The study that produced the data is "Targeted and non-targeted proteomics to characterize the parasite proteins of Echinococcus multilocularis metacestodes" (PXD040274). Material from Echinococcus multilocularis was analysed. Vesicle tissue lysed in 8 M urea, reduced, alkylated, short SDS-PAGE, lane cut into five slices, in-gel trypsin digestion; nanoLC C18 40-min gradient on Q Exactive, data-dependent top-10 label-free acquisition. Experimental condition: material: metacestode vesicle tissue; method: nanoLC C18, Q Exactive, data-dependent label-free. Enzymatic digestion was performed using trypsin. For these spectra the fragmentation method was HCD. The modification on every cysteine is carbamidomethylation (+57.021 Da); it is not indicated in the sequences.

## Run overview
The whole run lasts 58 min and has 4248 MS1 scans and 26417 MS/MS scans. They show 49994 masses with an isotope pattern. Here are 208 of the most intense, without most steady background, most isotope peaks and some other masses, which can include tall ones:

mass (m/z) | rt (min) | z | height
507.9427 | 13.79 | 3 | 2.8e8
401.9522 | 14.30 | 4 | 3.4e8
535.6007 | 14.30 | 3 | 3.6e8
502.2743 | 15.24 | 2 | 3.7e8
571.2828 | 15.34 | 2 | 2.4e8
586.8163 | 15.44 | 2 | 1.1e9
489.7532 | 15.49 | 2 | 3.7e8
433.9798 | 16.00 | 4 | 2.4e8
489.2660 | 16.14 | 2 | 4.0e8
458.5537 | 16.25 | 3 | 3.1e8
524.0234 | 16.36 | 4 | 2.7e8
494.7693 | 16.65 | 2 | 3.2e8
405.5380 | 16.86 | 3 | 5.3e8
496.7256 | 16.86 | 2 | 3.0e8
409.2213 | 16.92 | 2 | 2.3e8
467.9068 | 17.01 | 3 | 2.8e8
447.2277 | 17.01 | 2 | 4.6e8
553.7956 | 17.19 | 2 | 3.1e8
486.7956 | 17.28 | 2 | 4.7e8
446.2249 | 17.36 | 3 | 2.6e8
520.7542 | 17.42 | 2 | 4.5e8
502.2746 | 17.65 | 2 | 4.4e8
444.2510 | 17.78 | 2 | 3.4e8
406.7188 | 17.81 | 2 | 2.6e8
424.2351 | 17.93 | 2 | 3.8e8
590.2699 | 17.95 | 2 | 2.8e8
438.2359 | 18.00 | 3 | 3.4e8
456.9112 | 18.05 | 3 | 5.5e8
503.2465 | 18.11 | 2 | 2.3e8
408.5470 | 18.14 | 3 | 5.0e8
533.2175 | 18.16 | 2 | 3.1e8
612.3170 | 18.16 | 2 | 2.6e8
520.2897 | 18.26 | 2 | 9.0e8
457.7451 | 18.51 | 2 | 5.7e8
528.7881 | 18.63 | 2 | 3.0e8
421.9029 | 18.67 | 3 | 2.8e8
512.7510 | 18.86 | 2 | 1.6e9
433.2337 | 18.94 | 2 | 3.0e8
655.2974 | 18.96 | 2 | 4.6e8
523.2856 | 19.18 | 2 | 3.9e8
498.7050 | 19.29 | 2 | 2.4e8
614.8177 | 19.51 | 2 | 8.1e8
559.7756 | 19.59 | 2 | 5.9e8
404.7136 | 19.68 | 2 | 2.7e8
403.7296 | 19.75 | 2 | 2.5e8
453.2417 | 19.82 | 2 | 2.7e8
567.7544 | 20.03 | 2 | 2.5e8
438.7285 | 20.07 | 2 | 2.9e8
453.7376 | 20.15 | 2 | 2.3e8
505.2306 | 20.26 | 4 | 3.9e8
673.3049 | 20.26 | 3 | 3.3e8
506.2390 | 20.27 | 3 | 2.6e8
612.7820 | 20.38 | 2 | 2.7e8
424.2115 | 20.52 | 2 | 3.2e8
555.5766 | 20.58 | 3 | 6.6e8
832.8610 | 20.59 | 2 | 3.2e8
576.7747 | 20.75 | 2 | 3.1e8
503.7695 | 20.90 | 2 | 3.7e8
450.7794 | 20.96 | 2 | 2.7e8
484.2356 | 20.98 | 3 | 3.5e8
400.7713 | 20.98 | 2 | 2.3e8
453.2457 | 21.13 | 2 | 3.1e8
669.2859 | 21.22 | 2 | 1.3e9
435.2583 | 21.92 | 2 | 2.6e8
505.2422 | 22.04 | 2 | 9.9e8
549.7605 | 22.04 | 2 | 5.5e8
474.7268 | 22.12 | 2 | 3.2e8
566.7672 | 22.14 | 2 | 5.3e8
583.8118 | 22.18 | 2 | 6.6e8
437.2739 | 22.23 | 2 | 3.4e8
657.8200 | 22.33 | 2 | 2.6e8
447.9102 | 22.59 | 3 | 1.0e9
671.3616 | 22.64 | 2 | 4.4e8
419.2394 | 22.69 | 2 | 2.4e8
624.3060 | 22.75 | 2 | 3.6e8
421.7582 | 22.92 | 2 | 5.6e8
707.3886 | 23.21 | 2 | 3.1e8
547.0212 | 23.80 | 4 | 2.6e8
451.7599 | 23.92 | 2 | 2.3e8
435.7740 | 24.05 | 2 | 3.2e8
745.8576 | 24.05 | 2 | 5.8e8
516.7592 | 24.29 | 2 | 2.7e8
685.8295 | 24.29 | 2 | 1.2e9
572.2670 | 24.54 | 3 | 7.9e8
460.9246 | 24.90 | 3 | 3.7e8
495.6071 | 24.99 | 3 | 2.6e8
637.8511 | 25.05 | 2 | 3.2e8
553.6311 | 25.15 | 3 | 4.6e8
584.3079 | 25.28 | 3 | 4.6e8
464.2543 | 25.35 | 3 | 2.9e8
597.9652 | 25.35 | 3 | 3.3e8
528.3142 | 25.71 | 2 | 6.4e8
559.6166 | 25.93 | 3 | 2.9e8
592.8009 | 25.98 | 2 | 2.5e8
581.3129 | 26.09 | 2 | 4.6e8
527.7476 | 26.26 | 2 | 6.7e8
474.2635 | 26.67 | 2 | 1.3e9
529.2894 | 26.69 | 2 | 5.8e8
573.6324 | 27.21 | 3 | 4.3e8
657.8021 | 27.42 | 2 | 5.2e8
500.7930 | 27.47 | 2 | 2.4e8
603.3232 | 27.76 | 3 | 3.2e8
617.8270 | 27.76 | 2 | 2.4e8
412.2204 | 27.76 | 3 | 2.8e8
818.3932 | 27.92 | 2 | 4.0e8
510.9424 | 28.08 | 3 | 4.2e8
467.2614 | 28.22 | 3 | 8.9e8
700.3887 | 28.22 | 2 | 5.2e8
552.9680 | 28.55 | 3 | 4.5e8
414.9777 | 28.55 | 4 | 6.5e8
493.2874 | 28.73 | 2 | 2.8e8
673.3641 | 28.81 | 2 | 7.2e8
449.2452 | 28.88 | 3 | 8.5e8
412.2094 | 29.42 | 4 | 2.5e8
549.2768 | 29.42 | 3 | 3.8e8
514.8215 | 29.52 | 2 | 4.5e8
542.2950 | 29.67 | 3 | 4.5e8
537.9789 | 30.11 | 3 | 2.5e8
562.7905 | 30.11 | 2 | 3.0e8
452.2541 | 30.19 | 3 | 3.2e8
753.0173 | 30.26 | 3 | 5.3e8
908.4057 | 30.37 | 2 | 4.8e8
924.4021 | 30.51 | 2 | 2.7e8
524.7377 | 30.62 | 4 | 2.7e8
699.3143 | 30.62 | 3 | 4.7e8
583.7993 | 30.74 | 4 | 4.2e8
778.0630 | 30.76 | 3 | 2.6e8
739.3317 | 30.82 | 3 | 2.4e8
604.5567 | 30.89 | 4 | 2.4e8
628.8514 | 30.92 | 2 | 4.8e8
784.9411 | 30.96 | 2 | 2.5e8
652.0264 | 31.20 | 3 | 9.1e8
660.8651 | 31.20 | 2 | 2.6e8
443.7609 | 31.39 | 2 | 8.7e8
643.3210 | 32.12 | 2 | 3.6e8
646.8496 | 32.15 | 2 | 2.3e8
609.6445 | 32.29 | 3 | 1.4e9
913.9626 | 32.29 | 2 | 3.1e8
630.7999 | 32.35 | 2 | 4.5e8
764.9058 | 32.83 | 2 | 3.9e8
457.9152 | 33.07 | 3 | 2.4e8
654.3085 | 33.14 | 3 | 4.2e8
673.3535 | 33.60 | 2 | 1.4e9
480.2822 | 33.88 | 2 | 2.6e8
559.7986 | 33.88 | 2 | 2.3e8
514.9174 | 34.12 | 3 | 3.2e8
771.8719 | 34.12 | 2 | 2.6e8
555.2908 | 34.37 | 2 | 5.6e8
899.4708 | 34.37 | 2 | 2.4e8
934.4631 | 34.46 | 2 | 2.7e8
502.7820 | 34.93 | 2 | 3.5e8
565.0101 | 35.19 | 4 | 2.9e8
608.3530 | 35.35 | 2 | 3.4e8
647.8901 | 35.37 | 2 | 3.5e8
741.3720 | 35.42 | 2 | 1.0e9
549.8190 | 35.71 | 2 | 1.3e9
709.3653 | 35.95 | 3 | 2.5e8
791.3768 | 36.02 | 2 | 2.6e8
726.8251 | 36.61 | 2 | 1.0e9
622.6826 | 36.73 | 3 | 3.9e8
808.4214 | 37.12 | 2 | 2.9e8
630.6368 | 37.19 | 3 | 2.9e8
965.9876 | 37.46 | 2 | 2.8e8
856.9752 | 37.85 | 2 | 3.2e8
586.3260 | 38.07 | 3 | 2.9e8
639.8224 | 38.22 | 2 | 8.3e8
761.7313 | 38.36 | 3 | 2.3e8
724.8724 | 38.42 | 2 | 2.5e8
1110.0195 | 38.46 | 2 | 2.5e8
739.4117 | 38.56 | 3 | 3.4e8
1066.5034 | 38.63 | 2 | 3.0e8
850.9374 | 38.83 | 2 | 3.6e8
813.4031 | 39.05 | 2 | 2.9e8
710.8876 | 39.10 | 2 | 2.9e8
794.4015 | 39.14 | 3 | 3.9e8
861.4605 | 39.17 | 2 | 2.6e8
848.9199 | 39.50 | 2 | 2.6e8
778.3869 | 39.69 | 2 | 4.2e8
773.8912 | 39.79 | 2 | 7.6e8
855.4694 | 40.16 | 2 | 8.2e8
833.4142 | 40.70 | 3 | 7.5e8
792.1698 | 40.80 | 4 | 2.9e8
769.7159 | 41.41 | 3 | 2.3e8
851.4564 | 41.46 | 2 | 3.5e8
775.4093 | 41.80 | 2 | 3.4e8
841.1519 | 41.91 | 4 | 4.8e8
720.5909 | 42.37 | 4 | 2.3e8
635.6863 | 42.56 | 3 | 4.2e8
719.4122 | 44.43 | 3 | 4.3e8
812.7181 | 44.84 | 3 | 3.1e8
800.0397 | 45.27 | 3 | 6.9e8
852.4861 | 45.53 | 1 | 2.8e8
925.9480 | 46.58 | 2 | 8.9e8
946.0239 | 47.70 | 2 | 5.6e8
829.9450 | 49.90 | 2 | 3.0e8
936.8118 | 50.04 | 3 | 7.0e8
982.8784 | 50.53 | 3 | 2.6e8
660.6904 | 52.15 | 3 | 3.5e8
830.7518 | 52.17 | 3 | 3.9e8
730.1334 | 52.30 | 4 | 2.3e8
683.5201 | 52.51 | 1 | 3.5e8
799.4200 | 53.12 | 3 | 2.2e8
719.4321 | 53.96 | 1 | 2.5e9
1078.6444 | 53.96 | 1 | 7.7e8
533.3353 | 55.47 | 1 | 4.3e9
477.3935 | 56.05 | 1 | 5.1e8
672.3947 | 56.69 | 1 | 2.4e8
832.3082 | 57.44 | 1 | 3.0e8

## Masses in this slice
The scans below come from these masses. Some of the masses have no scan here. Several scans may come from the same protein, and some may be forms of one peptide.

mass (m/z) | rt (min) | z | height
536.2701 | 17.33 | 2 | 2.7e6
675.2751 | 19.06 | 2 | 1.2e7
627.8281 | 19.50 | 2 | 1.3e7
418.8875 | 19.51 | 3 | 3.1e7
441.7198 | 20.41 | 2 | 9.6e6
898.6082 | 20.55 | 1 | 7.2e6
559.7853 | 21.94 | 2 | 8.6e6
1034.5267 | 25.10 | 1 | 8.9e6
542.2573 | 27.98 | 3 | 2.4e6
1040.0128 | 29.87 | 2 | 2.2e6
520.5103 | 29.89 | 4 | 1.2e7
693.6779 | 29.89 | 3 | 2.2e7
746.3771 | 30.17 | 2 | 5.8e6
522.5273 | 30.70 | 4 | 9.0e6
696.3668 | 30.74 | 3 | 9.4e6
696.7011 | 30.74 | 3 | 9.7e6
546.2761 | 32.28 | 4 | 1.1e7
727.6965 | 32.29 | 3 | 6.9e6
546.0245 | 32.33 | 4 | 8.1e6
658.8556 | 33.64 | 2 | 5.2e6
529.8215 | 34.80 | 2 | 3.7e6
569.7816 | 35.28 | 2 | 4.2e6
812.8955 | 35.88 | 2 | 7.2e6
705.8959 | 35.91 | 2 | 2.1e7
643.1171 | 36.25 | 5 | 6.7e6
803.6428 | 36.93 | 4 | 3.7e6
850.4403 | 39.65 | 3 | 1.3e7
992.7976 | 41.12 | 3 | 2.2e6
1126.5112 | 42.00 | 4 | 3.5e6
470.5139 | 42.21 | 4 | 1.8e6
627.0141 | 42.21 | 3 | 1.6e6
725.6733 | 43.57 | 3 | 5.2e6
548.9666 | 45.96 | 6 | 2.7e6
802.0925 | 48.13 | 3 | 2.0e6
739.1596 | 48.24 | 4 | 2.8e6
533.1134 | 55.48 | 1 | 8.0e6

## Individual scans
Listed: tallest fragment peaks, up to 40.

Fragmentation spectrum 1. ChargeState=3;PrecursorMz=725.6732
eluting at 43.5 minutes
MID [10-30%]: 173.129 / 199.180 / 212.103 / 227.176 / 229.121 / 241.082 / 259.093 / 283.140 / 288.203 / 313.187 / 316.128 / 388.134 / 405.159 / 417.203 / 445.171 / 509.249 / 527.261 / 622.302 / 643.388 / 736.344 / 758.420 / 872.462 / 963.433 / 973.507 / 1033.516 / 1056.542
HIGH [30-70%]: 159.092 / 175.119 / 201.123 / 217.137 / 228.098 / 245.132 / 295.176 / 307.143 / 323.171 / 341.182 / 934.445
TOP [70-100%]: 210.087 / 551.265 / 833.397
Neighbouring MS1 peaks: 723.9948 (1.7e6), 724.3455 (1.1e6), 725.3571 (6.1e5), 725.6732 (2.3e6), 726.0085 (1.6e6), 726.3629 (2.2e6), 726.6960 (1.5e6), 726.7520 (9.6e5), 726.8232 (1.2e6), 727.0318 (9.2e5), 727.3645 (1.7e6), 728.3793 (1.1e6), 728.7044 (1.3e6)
Annotation: no assignments
Possible peptides: none found

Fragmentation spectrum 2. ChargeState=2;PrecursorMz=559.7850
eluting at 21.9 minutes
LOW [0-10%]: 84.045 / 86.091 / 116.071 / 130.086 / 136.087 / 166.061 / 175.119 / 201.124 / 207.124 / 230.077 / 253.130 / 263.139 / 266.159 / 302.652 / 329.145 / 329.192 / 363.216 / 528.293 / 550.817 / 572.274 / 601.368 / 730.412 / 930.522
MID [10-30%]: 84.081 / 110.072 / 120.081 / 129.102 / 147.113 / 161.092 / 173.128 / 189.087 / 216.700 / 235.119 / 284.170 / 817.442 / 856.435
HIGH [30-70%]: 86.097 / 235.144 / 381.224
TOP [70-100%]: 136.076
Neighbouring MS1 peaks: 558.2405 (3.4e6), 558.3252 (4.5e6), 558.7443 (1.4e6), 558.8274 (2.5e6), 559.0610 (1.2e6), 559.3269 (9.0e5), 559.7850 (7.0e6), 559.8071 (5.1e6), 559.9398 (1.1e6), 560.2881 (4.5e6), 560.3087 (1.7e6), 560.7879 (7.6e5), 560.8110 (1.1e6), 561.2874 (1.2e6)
Annotation: 136.08 [immonium Y], 235.14 [a2], 381.22 [y3], 84.08 [immonium K-17], 235.12 [PH internal], 120.08 [immonium F], 129.10 [y1-18], 856.44 [y7], 110.07 [immonium H], 147.11 [y1], 284.17 [y2], 363.22 [y3-18], 329.15 [VDN internal], 130.09 [y1-17], 263.14 [b2], 528.29 [y4], 230.08 [DN internal], 266.16 [y2-18], 207.12 [PH-28 internal]
Possible peptides:
- YVDNVFPHK (high)

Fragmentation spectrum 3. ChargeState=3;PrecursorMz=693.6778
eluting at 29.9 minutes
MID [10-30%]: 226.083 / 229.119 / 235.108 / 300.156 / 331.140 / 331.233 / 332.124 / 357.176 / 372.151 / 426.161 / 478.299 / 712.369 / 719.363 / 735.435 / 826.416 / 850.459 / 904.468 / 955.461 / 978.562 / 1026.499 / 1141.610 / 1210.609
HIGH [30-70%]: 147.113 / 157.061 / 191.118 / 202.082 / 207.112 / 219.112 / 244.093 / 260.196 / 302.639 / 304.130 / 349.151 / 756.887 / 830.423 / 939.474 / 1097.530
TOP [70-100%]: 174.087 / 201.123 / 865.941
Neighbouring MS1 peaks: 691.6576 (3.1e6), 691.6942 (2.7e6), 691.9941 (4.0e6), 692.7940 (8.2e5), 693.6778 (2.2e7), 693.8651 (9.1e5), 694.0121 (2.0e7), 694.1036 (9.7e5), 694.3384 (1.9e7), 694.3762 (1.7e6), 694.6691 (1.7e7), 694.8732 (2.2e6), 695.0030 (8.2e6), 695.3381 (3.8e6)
Annotation: 174.09 [a2], 865.94 [y14^2], 830.42 [y13^2], 147.11 [y1], 202.08 [b2], 207.11 [SF-28 internal], 260.20 [y2], 219.11 [FA internal], 349.15 [b3], 756.89 [y12^2], 939.47 [y15^2], 244.09 [NE internal], 191.12 [FA-28 internal], 850.46 [y7], 978.56 [y8], 735.44 [y6], 332.12 [b3-17], 1141.61 [y9], 331.14 [b3-18], 478.30 [y4], 331.23 [y3], 372.15 [NEQ internal], 226.08 [NE-18 internal], 235.11 [SF internal]
Possible peptides:
- NSFAFNEQYKDKEFALK (high)

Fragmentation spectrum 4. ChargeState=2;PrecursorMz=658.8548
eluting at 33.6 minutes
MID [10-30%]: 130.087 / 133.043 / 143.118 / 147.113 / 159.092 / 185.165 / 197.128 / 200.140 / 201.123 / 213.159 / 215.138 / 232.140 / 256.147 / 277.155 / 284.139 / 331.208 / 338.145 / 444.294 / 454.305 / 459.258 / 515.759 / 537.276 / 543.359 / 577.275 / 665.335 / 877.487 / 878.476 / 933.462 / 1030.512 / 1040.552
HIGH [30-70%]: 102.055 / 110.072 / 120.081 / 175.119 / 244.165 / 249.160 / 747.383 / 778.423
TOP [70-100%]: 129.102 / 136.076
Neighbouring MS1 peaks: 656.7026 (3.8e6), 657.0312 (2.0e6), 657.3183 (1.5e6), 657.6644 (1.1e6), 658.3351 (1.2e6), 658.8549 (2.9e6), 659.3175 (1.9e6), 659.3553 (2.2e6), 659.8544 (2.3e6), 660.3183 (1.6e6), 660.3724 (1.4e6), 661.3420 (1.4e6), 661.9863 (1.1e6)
Annotation: 136.08 [immonium Y], 175.12 [y1], 249.16 [a2], 778.42 [y6], 277.16 [b2], 1040.55 [y8], 877.49 [y7], 665.34 [y5], 537.28 [y4]
Possible peptides:
- LYYVLQYAQR (high)

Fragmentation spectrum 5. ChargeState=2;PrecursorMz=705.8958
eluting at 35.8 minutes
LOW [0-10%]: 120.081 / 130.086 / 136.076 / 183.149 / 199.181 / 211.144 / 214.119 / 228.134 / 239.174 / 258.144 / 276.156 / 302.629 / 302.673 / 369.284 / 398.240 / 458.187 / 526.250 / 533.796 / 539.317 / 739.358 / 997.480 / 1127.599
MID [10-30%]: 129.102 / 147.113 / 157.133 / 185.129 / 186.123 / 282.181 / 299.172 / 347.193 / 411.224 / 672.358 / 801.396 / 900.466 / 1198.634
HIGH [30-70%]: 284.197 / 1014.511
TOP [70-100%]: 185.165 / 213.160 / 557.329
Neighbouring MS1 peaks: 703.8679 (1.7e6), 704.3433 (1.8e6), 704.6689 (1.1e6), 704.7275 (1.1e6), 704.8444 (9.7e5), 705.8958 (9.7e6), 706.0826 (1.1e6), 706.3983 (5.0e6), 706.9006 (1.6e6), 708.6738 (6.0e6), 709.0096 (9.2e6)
Annotation: 213.16 [b2], 557.33 [y5], 185.17 [a2], 284.20 [b3], 1014.51 [y9], 157.13 [IA-28 internal], 801.40 [y7], 1198.63 [y11], 347.19 [y3], 185.13 [IA internal], 900.47 [y8], 672.36 [y6], 411.22 [PLAE internal], 129.10 [y1-18], 299.17 [AIN internal], 186.12 [NV-28 internal], 282.18 [PLA internal], 147.11 [y1], 1127.60 [y10], 228.13 [IN internal], 214.12 [NV internal], 211.14 [PL internal], 398.24 [AINV internal], 258.14 [y2-18], 997.48 [y9-17], 183.15 [PL-28 internal], 276.16 [y2], 539.32 [y5-18], 458.19 [NVED internal], 130.09 [y1-17]
Possible peptides:
- VIAINVEDPLAEK (high)

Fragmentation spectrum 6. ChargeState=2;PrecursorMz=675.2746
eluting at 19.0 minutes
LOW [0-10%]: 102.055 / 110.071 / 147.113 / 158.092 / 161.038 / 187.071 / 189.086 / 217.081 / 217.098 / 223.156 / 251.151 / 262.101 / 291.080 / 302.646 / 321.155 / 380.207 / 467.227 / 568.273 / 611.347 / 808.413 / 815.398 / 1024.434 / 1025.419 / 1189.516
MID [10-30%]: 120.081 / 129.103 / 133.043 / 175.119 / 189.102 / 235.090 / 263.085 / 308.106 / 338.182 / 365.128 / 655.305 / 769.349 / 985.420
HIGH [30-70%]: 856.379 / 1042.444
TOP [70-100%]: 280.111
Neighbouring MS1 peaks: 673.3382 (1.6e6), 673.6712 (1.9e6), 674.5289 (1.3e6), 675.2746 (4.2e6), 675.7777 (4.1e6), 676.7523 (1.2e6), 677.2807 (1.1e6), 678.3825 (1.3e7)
Annotation: 280.11 [a2], 1042.44 [y9], 856.38 [y7], 133.04 [a1], 365.13 [b3], 338.18 [y2], 308.11 [b2], 175.12 [y1], 769.35 [y6], 120.08 [immonium F], 655.31 [y5], 985.42 [y8], 1024.43 [y9-18], 1025.42 [y9-17], 1189.52 [y10], 568.27 [y4], 187.07 [GE internal], 217.08 [ES internal], 467.23 [y3], 189.09 [ST internal], 102.06 [immonium E], 321.16 [y2-17], 158.09 [y1-17]
Possible peptides:
- CFGESNSTEYR (high)

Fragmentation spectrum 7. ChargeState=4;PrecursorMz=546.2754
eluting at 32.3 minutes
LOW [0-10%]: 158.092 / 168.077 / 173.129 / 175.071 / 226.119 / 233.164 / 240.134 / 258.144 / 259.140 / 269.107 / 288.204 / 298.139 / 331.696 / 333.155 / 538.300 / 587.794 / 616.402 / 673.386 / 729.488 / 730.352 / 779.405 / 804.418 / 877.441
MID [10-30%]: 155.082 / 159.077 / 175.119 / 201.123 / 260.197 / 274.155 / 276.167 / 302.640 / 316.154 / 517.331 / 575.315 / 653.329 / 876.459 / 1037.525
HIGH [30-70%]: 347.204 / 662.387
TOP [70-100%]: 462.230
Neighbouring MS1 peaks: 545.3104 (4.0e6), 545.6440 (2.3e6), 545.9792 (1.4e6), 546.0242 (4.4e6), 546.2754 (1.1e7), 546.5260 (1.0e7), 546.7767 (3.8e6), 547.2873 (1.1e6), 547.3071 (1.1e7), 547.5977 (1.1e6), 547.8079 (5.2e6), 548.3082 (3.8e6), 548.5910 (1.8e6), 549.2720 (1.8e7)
Annotation: 462.23 [y4], 347.20 [y3], 175.12 [y1], 575.32 [y5], 1037.53 [b9], 876.46 [y8], 276.17 [y2], 201.12 [b2], 316.15 [b3], 155.08 [PG internal], 259.14 [y2-17], 158.09 [y1-17], 269.11 [HM internal], 587.79 [b10^2], 298.14 [b3-18], 173.13 [a2], 779.41 [y7], 730.35 [b13^2]
Possible peptides:
- LSDIKDVEHHMPGFLDATR picked at isotope +1 (high)

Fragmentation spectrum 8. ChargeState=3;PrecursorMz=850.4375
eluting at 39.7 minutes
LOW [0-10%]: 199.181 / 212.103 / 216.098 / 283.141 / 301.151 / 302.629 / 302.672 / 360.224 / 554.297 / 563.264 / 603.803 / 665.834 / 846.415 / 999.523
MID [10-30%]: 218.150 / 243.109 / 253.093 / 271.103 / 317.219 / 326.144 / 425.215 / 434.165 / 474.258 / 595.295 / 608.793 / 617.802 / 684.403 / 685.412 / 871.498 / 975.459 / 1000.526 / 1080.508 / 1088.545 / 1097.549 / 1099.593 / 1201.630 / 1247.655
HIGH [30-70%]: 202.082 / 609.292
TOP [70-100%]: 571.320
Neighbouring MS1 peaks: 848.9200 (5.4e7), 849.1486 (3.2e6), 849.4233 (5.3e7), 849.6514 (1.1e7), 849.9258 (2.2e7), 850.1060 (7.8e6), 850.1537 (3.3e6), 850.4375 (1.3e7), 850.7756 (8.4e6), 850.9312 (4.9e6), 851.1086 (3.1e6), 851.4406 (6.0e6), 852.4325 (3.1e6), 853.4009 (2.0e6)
Annotation: 609.29 [b11-17^2], 1088.55 [y10], 617.80 [b11^2], 1201.63 [y11], 1080.51 [b10-17], 425.22 [b4-18], 975.46 [y9], 218.15 [y2], 608.79 [b11-18^2], 317.22 [y3], 243.11 [b2], 665.83 [b12-17^2], 846.42 [y8], 563.26 [b5-17]
Possible peptides:
- QNVTHVASPYHILLEEAEAEVAK picked at isotope +1 (fairly high)

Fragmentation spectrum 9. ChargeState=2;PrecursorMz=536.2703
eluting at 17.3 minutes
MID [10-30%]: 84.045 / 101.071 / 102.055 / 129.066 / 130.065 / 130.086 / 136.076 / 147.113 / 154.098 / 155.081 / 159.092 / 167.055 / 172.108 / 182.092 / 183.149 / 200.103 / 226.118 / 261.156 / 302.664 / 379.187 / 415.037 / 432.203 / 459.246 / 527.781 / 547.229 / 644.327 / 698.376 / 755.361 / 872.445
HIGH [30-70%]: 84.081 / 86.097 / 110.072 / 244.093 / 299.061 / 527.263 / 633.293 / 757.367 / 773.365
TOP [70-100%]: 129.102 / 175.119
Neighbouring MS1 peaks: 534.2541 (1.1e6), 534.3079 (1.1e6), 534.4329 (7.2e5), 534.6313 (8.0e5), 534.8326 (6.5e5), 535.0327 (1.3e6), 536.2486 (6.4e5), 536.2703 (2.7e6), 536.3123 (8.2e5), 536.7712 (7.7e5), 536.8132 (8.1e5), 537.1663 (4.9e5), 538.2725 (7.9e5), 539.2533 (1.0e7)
Annotation: 175.12 [y1], 110.07 [immonium H], 527.26 [precursor-18^2], 773.37 [y6], 644.33 [y5], 182.09 [b2-18], 872.45 [y7], 101.07 [a1], 84.05 [immonium E-18], 755.36 [y6-18], 172.11 [a2], 102.06 [immonium E], 200.10 [b2], 459.25 [y3]
Possible peptides:
- QAVENAFHR (high)

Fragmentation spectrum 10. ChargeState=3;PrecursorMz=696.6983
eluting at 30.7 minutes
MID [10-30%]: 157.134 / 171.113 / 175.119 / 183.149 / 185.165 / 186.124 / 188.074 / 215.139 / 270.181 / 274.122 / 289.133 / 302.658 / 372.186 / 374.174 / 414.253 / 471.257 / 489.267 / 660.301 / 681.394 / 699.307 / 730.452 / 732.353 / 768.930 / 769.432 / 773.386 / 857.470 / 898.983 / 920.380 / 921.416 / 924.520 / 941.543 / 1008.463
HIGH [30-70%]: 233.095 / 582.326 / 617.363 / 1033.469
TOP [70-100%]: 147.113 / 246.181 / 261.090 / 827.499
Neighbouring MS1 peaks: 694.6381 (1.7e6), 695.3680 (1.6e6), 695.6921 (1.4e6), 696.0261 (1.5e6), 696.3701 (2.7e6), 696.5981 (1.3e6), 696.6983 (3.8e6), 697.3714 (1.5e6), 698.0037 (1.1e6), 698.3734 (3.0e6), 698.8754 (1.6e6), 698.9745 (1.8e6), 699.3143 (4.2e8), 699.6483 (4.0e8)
Annotation: 246.18 [y2], 261.09 [b2], 827.50 [y7], 147.11 [y1], 233.10 [a2], 617.36 [y5], 582.33 [PIKQD internal], 1033.47 [b8], 941.54 [y8], 920.38 [b7], 372.19 [KQD internal], 414.25 [y7^2], 289.13 [CK internal], 681.39 [PIKQDV internal], 489.27 [y4], 471.26 [y4-18], 274.12 [IC internal], 374.17 [b3], 730.45 [y6], 769.43 [y13-17^2 isotope], 857.47 [y14^2], 924.52 [y8-17], 768.93 [y13-17^2]
Possible peptides:
- MEICKEELLNPIKQDVK picked at isotope +1 (high)

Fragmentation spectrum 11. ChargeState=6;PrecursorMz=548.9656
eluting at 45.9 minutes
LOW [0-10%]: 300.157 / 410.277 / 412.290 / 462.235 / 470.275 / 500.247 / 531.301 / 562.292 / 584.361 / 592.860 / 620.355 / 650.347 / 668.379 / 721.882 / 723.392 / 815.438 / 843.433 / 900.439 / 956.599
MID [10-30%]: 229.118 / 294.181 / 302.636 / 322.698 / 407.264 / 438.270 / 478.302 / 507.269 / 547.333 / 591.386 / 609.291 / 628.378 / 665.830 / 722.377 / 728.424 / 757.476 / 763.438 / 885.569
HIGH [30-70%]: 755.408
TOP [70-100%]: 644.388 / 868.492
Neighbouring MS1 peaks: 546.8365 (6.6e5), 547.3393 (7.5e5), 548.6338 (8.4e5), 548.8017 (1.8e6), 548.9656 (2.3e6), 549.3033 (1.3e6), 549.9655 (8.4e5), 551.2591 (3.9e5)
Annotation: 644.39 [y5], 229.12 [EV internal], 757.48 [y6], 547.33 [y4], 609.29 [b11-17^2], 322.70 [y5^2], 722.38 [b13-17^2], 665.83 [b12-17^2], 628.38 [y11^2], 885.57 [y7], 728.42 [y13^2], 956.60 [y8], 592.86 [y10^2], 410.28 [AKLP internal], 470.28 [PPFK internal], 843.43 [b15-17^2], 412.29 [VAKL internal], 721.88 [b13-18^2], 300.16 [AEV internal]
Possible peptides:
- QNVTHVASPYHILLEEAEAEVAKLPPFKR picked at isotope +2 (medium)
- QN(deam)VTHVASPYHILLEEAEAEVAKLPPFKR picked at isotope +1 (very low)
A deamidated peptide is hard to tell from a heavier isotope of the unmodified one.

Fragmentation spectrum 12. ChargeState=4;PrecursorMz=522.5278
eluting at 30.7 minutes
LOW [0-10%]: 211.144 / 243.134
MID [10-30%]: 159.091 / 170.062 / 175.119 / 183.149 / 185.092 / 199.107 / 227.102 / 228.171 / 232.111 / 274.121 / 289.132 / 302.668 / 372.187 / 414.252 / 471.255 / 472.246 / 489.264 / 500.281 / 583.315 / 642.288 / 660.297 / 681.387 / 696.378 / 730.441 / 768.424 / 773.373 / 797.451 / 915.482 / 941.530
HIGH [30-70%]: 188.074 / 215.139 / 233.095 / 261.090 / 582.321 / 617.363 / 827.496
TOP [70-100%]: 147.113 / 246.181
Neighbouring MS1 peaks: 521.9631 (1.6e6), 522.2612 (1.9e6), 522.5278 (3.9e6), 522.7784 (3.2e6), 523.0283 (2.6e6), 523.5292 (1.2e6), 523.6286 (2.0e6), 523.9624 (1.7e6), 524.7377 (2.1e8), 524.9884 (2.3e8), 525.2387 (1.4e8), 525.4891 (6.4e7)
Annotation: 246.18 [y2], 147.11 [y1], 233.10 [a2], 827.50 [y7], 617.36 [y5], 261.09 [b2], 582.32 [PIKQD internal], 215.14 [EI-28 internal], 372.19 [KQD internal], 183.15 [PI-28 internal], 489.26 [y4], 289.13 [CK internal], 941.53 [y8], 730.44 [y6], 471.26 [y4-18], 414.25 [y7^2], 228.17 [y2-18], 681.39 [PIKQDV internal], 274.12 [IC internal], 472.25 [y4-17], 243.13 [EI internal], 211.14 [PI internal]
Possible peptides:
- MEICKEELLNPIKQDVK (high)

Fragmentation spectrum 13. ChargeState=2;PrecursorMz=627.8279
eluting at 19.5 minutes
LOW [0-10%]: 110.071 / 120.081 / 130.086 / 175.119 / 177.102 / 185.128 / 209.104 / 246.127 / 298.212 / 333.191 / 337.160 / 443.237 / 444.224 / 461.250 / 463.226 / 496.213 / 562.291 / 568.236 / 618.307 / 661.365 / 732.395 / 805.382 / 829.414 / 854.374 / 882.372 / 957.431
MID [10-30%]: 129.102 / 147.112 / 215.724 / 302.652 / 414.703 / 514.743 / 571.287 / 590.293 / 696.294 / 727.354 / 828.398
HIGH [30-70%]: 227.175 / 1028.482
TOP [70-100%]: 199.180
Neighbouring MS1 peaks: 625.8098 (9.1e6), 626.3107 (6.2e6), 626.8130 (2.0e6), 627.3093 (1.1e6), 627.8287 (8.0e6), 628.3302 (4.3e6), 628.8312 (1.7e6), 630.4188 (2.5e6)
Annotation: 199.18 [a2], 1028.48 [y8], 227.18 [b2], 129.10 [y1-18], 514.74 [y8^2], 828.40 [y6], 147.11 [y1], 590.29 [y4], 727.35 [y5], 571.29 [y9^2], 414.70 [y6^2], 110.07 [immonium H], 496.21 [THEQ internal], 298.21 [b3], 443.24 [y3-18], 333.19 [y2], 130.09 [y1-17], 461.25 [y3], 444.22 [y3-17], 185.13 [IA internal]
Possible peptides:
- IIAETHEQWK (high)

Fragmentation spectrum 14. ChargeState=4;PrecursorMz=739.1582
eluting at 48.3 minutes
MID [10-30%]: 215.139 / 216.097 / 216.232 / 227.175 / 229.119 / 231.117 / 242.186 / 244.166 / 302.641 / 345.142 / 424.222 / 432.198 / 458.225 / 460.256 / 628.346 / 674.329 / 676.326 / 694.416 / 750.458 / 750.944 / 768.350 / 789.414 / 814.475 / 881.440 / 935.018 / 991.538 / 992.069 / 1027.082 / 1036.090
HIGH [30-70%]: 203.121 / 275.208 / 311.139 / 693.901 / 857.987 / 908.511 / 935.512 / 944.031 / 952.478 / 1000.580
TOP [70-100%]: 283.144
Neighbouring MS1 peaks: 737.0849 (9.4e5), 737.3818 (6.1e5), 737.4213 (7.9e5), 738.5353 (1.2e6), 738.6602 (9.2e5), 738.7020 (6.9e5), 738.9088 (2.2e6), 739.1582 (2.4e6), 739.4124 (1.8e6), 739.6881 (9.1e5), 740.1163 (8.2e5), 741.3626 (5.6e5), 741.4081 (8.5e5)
Annotation: 283.14 [a2], 944.03 [y16^2], 908.51 [y15^2], 311.14 [b2], 857.99 [y14^2], 275.21 [y2], 952.48 [b8], 1000.58 [y17^2], 693.90 [y11^2], 935.51 [y16-17^2], 216.10 [SQ internal], 768.35 [b6], 1036.09 [y18^2], 814.48 [y13^2], 215.14 [IT internal], 935.02 [y16-18^2], 992.07 [y17-17^2], 458.23 [LSQE internal], 242.19 [LK internal], 345.14 [SQE internal], 424.22 [b3], 881.44 [b7], 1027.08 [y18-18^2], 227.18 [LL internal]
Possible peptides:
- YFLSQELALATSQITELQREELLKK picked at isotope +2 (high)

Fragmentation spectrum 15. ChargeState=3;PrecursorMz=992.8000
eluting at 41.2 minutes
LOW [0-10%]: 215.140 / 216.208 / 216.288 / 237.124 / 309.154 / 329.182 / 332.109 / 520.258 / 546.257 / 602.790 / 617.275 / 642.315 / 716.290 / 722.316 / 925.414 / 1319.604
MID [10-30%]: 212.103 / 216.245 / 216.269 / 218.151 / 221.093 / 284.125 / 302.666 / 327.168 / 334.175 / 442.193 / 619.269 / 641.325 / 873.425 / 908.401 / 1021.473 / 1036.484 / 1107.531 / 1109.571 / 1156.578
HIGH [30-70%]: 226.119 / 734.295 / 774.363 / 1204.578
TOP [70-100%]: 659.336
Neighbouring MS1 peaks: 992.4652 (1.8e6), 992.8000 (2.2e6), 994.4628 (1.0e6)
Annotation: 659.34 [y6], 1204.58 [y11], 226.12 [PQ internal], 774.36 [y7], 734.30 [PQTYED internal], 873.43 [y8], 1036.48 [y9], 619.27 [PQTYE internal], 1021.47 [b9-17], 327.17 [PQT internal], 334.18 [b3], 284.13 [DPA internal], 212.10 [PN internal], 218.15 [y2], 908.40 [b8-17], 221.09 [b2], 641.33 [y6-18], 1107.53 [y10], 442.19 [PNTE internal], 546.26 [PAYVD internal], 309.15 [PQT-18 internal], 602.79 [y11^2], 642.32 [y6-17], 329.18 [y3-18], 617.28 [b5-17], 1319.60 [y12], 925.41 [b8], 520.26 [b4]
Possible peptides:
- GYIWNYGALPQTYEDPAYVDPNTEAK picked at isotope +1 (fairly high)

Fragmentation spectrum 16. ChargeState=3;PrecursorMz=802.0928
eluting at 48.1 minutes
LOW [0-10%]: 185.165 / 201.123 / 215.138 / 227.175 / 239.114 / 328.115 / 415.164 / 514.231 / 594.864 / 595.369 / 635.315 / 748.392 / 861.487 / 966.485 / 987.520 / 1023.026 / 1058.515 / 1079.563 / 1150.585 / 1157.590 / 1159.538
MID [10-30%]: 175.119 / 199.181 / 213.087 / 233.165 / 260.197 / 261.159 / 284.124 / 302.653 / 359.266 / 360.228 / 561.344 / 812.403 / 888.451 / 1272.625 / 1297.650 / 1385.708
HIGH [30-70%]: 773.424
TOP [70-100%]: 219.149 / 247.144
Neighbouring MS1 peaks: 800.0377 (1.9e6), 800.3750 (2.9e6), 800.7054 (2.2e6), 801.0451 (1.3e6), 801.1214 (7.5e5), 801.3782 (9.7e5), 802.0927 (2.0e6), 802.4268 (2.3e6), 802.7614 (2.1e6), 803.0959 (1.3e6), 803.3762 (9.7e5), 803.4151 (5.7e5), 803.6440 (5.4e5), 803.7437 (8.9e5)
Annotation: 219.15 [a2], 247.14 [b2], 773.42 [y7], 260.20 [y2], 360.23 [b3], 561.34 [y5], 1297.65 [y11], 213.09 [DP internal], 284.12 [EGP internal], 233.17 [FL-28 internal], 199.18 [LL-28 internal], 261.16 [FL internal], 359.27 [y3], 888.45 [y8], 215.14 [LT internal], 1150.59 [y10], 1023.03 [y18^2], 415.16 [PDAM internal], 966.49 [y17^2], 514.23 [PDAMV internal], 227.18 [LL internal], 987.52 [y9], 328.12 [DPD internal], 1079.56 [y19^2]
Possible peptides:
- VFLLTEGPHLFYVDPDAMVLK (high)

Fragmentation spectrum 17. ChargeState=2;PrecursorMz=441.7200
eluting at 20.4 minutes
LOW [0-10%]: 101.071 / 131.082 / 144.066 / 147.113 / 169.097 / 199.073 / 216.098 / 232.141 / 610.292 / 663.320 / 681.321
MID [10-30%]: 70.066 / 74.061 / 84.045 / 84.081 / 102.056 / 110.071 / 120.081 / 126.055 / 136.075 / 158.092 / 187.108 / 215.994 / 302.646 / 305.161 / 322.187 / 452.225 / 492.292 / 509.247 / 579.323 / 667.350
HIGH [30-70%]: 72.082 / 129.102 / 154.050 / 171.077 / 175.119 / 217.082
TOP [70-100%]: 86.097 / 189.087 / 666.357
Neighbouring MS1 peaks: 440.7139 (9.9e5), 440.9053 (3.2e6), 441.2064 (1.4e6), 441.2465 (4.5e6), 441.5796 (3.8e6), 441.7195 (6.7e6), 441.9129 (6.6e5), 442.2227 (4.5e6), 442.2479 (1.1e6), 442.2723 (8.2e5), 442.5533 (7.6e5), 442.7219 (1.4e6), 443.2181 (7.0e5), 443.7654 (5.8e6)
Annotation: 189.09 [a2], 86.10 [immonium L/I], 666.36 [y6], 217.08 [b2], 175.12 [y1], 120.08 [immonium F], 579.32 [y5], 492.29 [y4], 102.06 [immonium E], 84.05 [immonium E-18], 158.09 [y1-17], 322.19 [y2], 305.16 [y2-17], 199.07 [b2-18]
Possible peptides:
- SESSGLFR (high)

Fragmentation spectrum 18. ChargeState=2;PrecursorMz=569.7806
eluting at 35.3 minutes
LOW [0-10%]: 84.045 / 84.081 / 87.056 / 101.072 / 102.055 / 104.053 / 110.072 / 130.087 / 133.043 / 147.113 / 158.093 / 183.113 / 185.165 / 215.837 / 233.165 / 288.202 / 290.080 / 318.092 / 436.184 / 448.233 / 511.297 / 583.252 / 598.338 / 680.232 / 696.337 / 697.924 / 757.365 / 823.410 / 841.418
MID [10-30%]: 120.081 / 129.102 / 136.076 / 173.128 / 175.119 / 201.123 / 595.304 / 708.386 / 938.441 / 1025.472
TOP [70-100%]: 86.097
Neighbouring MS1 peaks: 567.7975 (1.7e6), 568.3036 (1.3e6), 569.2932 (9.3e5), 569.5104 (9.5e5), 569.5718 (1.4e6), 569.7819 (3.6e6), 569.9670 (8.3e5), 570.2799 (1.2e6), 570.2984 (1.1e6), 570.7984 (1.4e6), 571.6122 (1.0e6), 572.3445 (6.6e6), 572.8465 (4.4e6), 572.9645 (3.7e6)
Annotation: 86.10 [immonium L/I], 120.08 [immonium F], 1025.47 [y8], 175.12 [y1], 173.13 [a2], 595.30 [y4], 708.39 [y5], 201.12 [b2], 938.44 [y7], 823.41 [y6], 133.04 [immonium C(cam)], 318.09 [SDD internal], 448.23 [y3], 288.20 [y2], 158.09 [y1-17], 183.11 [b2-18]
Possible peptides:
- ISDDLFCLR (high)
Another precursor seems to contribute: CEFQDACVLFCEK [z=3] - 147.11 [y1], 290.08 [b2], 436.18 [y3], 583.25 [y4], 680.23 [b5], 696.34 [y5]

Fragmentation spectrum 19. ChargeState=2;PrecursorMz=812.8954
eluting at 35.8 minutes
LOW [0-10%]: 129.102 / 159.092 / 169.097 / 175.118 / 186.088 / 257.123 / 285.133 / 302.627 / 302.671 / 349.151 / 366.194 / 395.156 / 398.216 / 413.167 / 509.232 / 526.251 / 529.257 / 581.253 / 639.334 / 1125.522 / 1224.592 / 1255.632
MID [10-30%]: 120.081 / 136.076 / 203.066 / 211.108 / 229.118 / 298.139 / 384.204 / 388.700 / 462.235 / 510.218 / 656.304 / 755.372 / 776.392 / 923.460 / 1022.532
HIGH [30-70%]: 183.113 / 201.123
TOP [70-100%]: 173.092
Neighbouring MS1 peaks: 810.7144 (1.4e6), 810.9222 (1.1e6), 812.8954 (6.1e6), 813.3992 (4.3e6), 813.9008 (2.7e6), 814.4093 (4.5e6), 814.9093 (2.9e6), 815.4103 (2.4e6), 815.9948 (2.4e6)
Annotation: 173.09 [y2], 201.12 [a2], 211.11 [b2-18], 229.12 [b2], 510.22 [b5-18], 298.14 [b3-18], 203.07 [SD internal], 120.08 [immonium F], 384.20 [HFV internal], 169.10 [PA internal], 526.25 [PAVEE internal], 639.33 [PAVEEI internal], 581.25 [b6-18], 398.22 [IHF internal], 509.23 [EEIH internal], 285.13 [HF internal], 413.17 [b4-18]
Possible peptides:
- EVSDPAVEEIHFVPG (low)

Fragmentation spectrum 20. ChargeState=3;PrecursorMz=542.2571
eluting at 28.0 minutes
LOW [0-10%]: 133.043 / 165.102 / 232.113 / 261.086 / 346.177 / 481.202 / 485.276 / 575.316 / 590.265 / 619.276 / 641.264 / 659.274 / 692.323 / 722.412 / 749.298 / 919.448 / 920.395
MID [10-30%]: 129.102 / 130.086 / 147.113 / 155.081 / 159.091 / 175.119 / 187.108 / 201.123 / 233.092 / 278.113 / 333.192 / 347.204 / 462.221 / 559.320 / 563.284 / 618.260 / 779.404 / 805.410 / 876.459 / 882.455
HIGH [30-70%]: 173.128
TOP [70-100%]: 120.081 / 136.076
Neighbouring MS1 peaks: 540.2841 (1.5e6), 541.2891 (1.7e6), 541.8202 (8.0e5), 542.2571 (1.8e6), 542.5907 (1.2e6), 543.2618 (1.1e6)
Annotation: 120.08 [immonium F], 175.12 [y1], 187.11 [a2], 876.46 [y8], 347.20 [y3], 618.26 [b5], 779.40 [y7], 575.32 [y5], 165.10 [y3-18^2], 481.20 [b4], 749.30 [b6], 590.27 [a5]
Possible peptides:
- DVEHHMPGFLDATR (high)
Another precursor seems to contribute: YNLETEWK [z=2] - 147.11 [y1], 278.11 [b2], 333.19 [y2], 563.28 [y4], 692.32 [y5], 805.41 [y6], 919.45 [y7]

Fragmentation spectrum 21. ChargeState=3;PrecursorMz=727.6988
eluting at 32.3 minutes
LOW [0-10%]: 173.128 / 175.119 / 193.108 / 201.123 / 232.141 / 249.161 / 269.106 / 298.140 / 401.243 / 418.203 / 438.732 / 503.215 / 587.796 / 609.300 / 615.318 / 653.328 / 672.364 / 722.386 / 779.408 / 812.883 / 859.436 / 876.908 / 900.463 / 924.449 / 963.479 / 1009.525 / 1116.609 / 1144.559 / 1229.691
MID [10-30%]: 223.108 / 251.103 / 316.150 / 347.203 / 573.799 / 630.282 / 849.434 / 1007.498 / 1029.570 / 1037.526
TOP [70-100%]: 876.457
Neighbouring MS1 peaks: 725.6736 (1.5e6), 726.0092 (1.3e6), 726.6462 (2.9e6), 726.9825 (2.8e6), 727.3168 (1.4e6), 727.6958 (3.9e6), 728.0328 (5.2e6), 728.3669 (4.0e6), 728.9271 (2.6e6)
Against scan 20, this peptide measures about 556.33 Da heavier. The peaks in common include scan 20's y1, y3, y7 and y8. Moved by the same mass: that scan's b4 to 1037.53 (b9 here).
Annotation: 876.46 [y8], 1037.53 [b9], 1007.50 [y9], 316.15 [b3], 347.20 [y3], 223.11 [y4-17^2], 298.14 [b3-18], 201.12 [b2], 779.41 [y7], 587.80 [b10^2], 175.12 [y1], 269.11 [HM internal], 1009.53 [a9], 1144.56 [y10], 672.36 [b6], 173.13 [a2], 859.44 [y8-17], 722.39 [y6], 900.46 [b8], 438.73 [y8^2], 812.88 [y14^2], 503.22 [HHMP internal]
Possible peptides:
- LSDIKDVEHHMPGFLDATR (high)

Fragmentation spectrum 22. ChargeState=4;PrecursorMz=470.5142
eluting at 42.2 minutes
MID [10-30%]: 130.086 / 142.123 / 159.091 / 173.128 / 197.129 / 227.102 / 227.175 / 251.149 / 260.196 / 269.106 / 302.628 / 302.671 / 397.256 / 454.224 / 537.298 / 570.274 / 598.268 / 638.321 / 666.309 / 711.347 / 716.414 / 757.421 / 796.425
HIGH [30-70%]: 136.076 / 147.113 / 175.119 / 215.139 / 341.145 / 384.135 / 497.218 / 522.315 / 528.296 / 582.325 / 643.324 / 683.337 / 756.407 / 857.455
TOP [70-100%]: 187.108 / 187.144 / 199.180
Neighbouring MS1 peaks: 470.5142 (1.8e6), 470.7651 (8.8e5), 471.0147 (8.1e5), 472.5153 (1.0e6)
Annotation: 187.11 [a2], 643.32 [y5], 857.46 [y7], 756.41 [y6], 683.34 [b6], 341.15 [PEN internal], 497.22 [LDMH internal], 384.14 [DMH internal], 528.30 [y4], 147.11 [y1], 666.31 [b6-17], 397.26 [y3], 796.43 [b7], 130.09 [y1-17], 260.20 [y2]
Possible peptides:
- DVKPENILLTLDMHIK (high)

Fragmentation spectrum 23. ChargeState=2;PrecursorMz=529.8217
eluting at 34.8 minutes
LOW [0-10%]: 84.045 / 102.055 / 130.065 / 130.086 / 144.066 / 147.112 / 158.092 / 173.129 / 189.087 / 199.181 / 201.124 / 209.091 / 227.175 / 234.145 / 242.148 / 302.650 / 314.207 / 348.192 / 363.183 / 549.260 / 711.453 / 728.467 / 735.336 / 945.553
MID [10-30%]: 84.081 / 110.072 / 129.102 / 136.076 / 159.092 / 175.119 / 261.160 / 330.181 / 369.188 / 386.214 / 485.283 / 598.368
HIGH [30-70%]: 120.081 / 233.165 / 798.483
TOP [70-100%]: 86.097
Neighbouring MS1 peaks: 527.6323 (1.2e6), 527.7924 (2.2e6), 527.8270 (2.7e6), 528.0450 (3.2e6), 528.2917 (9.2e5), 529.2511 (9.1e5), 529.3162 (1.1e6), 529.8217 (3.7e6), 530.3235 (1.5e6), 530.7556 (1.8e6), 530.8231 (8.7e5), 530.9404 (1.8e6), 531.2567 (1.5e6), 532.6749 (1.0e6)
Annotation: 86.10 [immonium L/I], 120.08 [immonium F], 233.17 [a2], 798.48 [y7], 598.37 [y5], 175.12 [y1], 386.21 [y3], 485.28 [y4], 261.16 [b2], 330.18 [b3-18], 369.19 [y3-17], 173.13 [SI-28 internal], 201.12 [SI internal], 711.45 [y6], 348.19 [b3], 199.18 [II-28 internal], 945.55 [y8], 227.18 [II internal], 314.21 [SII internal], 158.09 [y1-17]
Possible peptides:
- IFSIIVPNR (high)

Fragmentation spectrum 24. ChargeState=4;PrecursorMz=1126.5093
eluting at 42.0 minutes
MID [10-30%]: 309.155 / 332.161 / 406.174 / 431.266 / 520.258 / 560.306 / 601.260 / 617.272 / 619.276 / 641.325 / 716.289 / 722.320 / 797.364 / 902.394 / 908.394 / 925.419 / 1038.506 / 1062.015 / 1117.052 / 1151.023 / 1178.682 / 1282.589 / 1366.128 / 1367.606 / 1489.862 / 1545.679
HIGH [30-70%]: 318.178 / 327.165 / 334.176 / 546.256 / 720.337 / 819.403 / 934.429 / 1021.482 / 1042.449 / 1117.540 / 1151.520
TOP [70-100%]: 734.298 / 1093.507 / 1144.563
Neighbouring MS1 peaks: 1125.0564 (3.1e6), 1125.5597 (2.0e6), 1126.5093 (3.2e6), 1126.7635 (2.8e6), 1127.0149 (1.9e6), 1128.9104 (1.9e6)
Annotation: 1093.51 [y20^2], 1144.56 [y10], 819.40 [y7], 318.18 [y3], 1021.48 [b9-17], 546.26 [PAYVD internal], 720.34 [y6], 1117.54 [b10-18], 934.43 [y8], 1151.52 [y21^2 isotope], 334.18 [b3], 1038.51 [b9], 1366.13 [y25^2], 908.39 [b8-17], 332.16 [PAY internal], 617.27 [b5-17], 1545.68 [y14], 431.27 [y4], 520.26 [b4], 797.36 [b6], 925.42 [b8], 560.31 [y5], 641.33 [PNTEAK internal], 1151.02 [y21^2], 406.17 [NYGA internal]
Possible peptides:
- GYIWNYGALPQ(deam)TYEDPAYVDPNTEAKGDNDPIDVCEIGNK (low)
- GYIWNYGALPQTYEDPAYVDPNTEAKGDNDPIDVCEIGNK picked at isotope +1 (low)
A deamidated peptide is hard to tell from a heavier isotope of the unmodified one.

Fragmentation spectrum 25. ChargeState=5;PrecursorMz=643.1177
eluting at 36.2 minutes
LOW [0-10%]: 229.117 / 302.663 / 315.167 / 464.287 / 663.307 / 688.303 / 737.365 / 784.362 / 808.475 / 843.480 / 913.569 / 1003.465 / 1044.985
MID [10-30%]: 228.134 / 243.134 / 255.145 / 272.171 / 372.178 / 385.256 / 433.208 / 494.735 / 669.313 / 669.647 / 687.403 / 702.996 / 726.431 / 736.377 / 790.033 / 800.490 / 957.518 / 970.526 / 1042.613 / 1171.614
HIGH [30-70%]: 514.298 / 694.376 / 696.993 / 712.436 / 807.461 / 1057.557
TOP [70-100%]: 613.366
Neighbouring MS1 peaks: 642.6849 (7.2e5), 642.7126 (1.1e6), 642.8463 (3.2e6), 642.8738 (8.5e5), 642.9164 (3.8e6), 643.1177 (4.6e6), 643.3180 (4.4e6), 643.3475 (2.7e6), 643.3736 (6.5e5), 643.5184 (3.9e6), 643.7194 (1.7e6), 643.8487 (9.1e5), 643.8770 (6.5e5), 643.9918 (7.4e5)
Annotation: 613.37 [y5], 514.30 [y4], 712.44 [y6], 228.13 [IN internal], 385.26 [y3], 669.65 [b18^3 isotope], 243.13 [EI internal], 255.15 [y2-17], 957.52 [y8], 272.17 [y2], 669.31 [b18^3], 790.03 [b21^3], 494.74 [b9^2], 703.00 [b19^3], 736.38 [b7], 843.48 [y7], 1044.99 [b19-18^2], 1003.47 [b18^2], 229.12 [DI internal]
Possible peptides:
- HGPISPFHDINLHHDSSNTFNMVVEIPR picked at isotope +1 (fairly high)

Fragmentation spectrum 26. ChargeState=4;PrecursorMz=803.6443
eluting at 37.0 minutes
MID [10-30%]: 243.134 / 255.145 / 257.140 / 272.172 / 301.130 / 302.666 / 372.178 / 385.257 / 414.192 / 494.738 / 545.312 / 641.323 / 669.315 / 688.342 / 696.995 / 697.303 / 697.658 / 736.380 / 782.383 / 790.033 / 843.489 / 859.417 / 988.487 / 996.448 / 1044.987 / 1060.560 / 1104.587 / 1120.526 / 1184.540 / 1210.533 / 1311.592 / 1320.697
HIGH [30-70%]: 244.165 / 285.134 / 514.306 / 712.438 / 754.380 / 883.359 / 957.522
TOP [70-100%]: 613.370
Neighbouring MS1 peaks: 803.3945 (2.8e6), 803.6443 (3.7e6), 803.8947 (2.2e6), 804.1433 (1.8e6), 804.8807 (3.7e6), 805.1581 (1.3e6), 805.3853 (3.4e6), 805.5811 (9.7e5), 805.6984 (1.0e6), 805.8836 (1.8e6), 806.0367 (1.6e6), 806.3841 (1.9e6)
Annotation: 613.37 [y5], 712.44 [y6], 957.52 [y8], 514.31 [y4], 285.13 [FH internal], 385.26 [y3], 843.49 [y7], 272.17 [y2], 257.14 [FH-28 internal], 494.74 [b9^2], 790.03 [b21^3], 736.38 [b7], 255.15 [y2-17], 669.32 [b18^3], 1104.59 [y9], 243.13 [EI internal], 1044.99 [b19-18^2], 859.42 [b15^2], 1184.54 [b21^2]
Possible peptides:
- HGPISPFHDINLHHDSSNTFNMVVEIPR picked at isotope +1 (fairly high)

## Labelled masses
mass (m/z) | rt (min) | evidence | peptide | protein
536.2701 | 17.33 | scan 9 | QAVENAFHR | 3-phosphoinositide-dependent protein kinase 1 (A0A068Y576)
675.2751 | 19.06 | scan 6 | CFGESNSTEYR | Inorganic pyrophosphatase (A0A068Y611)
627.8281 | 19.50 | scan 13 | IIAETHEQWK | Inorganic pyrophosphatase (A0A068Y611)
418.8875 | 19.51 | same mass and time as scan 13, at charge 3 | IIAETHEQWK | Inorganic pyrophosphatase (A0A068Y611)
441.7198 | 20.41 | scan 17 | SESSGLFR | Inorganic pyrophosphatase (A0A068Y611)
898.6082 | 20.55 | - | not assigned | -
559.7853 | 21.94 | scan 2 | YVDNVFPHK | Inorganic pyrophosphatase (A0A068Y611)
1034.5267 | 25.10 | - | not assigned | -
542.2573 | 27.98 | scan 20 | DVEHHMPGFLDATR | Inorganic pyrophosphatase (A0A068Y611)
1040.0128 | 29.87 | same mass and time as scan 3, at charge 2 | NSFAFNEQYKDKEFALK | Inorganic pyrophosphatase (A0A068Y611)
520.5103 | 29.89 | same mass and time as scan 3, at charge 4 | NSFAFNEQYKDKEFALK | Inorganic pyrophosphatase (A0A068Y611)
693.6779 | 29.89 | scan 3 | NSFAFNEQYKDKEFALK | Inorganic pyrophosphatase (A0A068Y611)
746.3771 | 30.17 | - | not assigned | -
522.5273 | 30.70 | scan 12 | MEICKEELLNPIKQDVK | Inorganic pyrophosphatase (A0A068Y611)
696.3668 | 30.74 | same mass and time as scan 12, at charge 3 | MEICKEELLNPIKQDVK | Inorganic pyrophosphatase (A0A068Y611)
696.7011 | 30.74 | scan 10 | MEICKEELLNPIKQDVK picked at isotope +1 | Inorganic pyrophosphatase (A0A068Y611)
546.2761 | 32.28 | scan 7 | LSDIKDVEHHMPGFLDATR picked at isotope +1 | Inorganic pyrophosphatase (A0A068Y611)
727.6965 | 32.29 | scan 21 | LSDIKDVEHHMPGFLDATR | Inorganic pyrophosphatase (A0A068Y611)
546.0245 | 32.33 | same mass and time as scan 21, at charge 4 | LSDIKDVEHHMPGFLDATR | Inorganic pyrophosphatase (A0A068Y611)
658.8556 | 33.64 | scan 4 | LYYVLQYAQR | 3-phosphoinositide-dependent protein kinase 1 (A0A068Y576)
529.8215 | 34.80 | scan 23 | IFSIIVPNR | 3-phosphoinositide-dependent protein kinase 1 (A0A068Y576)
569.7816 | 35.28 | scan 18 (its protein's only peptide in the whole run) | ISDDLFCLR | acid phosphatase (U6I3P1) (rests on one peptide)
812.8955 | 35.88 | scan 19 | EVSDPAVEEIHFVPG (uncertain) | Inorganic pyrophosphatase (A0A068Y611), if the peptide is right
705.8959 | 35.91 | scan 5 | VIAINVEDPLAEK | Inorganic pyrophosphatase (A0A068Y611)
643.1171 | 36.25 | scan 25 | HGPISPFHDINLHHDSSNTFNMVVEIPR picked at isotope +1 | Inorganic pyrophosphatase (A0A068Y611)
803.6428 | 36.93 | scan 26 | HGPISPFHDINLHHDSSNTFNMVVEIPR picked at isotope +1 | Inorganic pyrophosphatase (A0A068Y611)
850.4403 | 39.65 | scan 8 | QNVTHVASPYHILLEEAEAEVAK picked at isotope +1 | Inorganic pyrophosphatase (A0A068Y611)
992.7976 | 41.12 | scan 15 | GYIWNYGALPQTYEDPAYVDPNTEAK picked at isotope +1 | Inorganic pyrophosphatase (A0A068Y611)
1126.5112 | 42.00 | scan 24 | GYIWNYGALPQ(deam)TYEDPAYVDPNTEAKGDNDPIDVCEIGNK (uncertain) | Inorganic pyrophosphatase (A0A068Y611)
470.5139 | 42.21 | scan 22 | DVKPENILLTLDMHIK | 3-phosphoinositide-dependent protein kinase 1 (A0A068Y576)
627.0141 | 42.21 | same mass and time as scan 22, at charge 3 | DVKPENILLTLDMHIK | 3-phosphoinositide-dependent protein kinase 1 (A0A068Y576)
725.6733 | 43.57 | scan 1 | not assigned | -
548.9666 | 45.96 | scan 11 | QNVTHVASPYHILLEEAEAEVAKLPPFKR picked at isotope +2 (uncertain) | Inorganic pyrophosphatase (A0A068Y611)
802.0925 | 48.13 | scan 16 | VFLLTEGPHLFYVDPDAMVLK | 3-phosphoinositide-dependent protein kinase 1 (A0A068Y576)
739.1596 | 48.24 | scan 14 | YFLSQELALATSQITELQREELLKK picked at isotope +2 | 3-phosphoinositide-dependent protein kinase 1 (A0A068Y576)
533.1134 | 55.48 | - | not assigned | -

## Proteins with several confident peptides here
- Scans 2, 3, 5, 6, 7, 8, 10, 11, 12, 13, 15, 17, 20, 21, 24, 25 and 26: 14 peptides of Inorganic pyrophosphatase (EmuJ_000487400, A0A068Y611). These scans cover residues 8-18, 25-52, 58-74, 80-128, 156-187, 202-228 and 235-271 of its 288 residues. Scan 19 may belong here too.
- Scans 4, 9, 14, 16, 22 and 23: 6 peptides of 3-phosphoinositide-dependent protein kinase 1 (EmuJ_000723900, A0A068Y576). These scans cover residues 111-120, 161-176, 382-415, 440-460 and 478-486 of its 517 residues.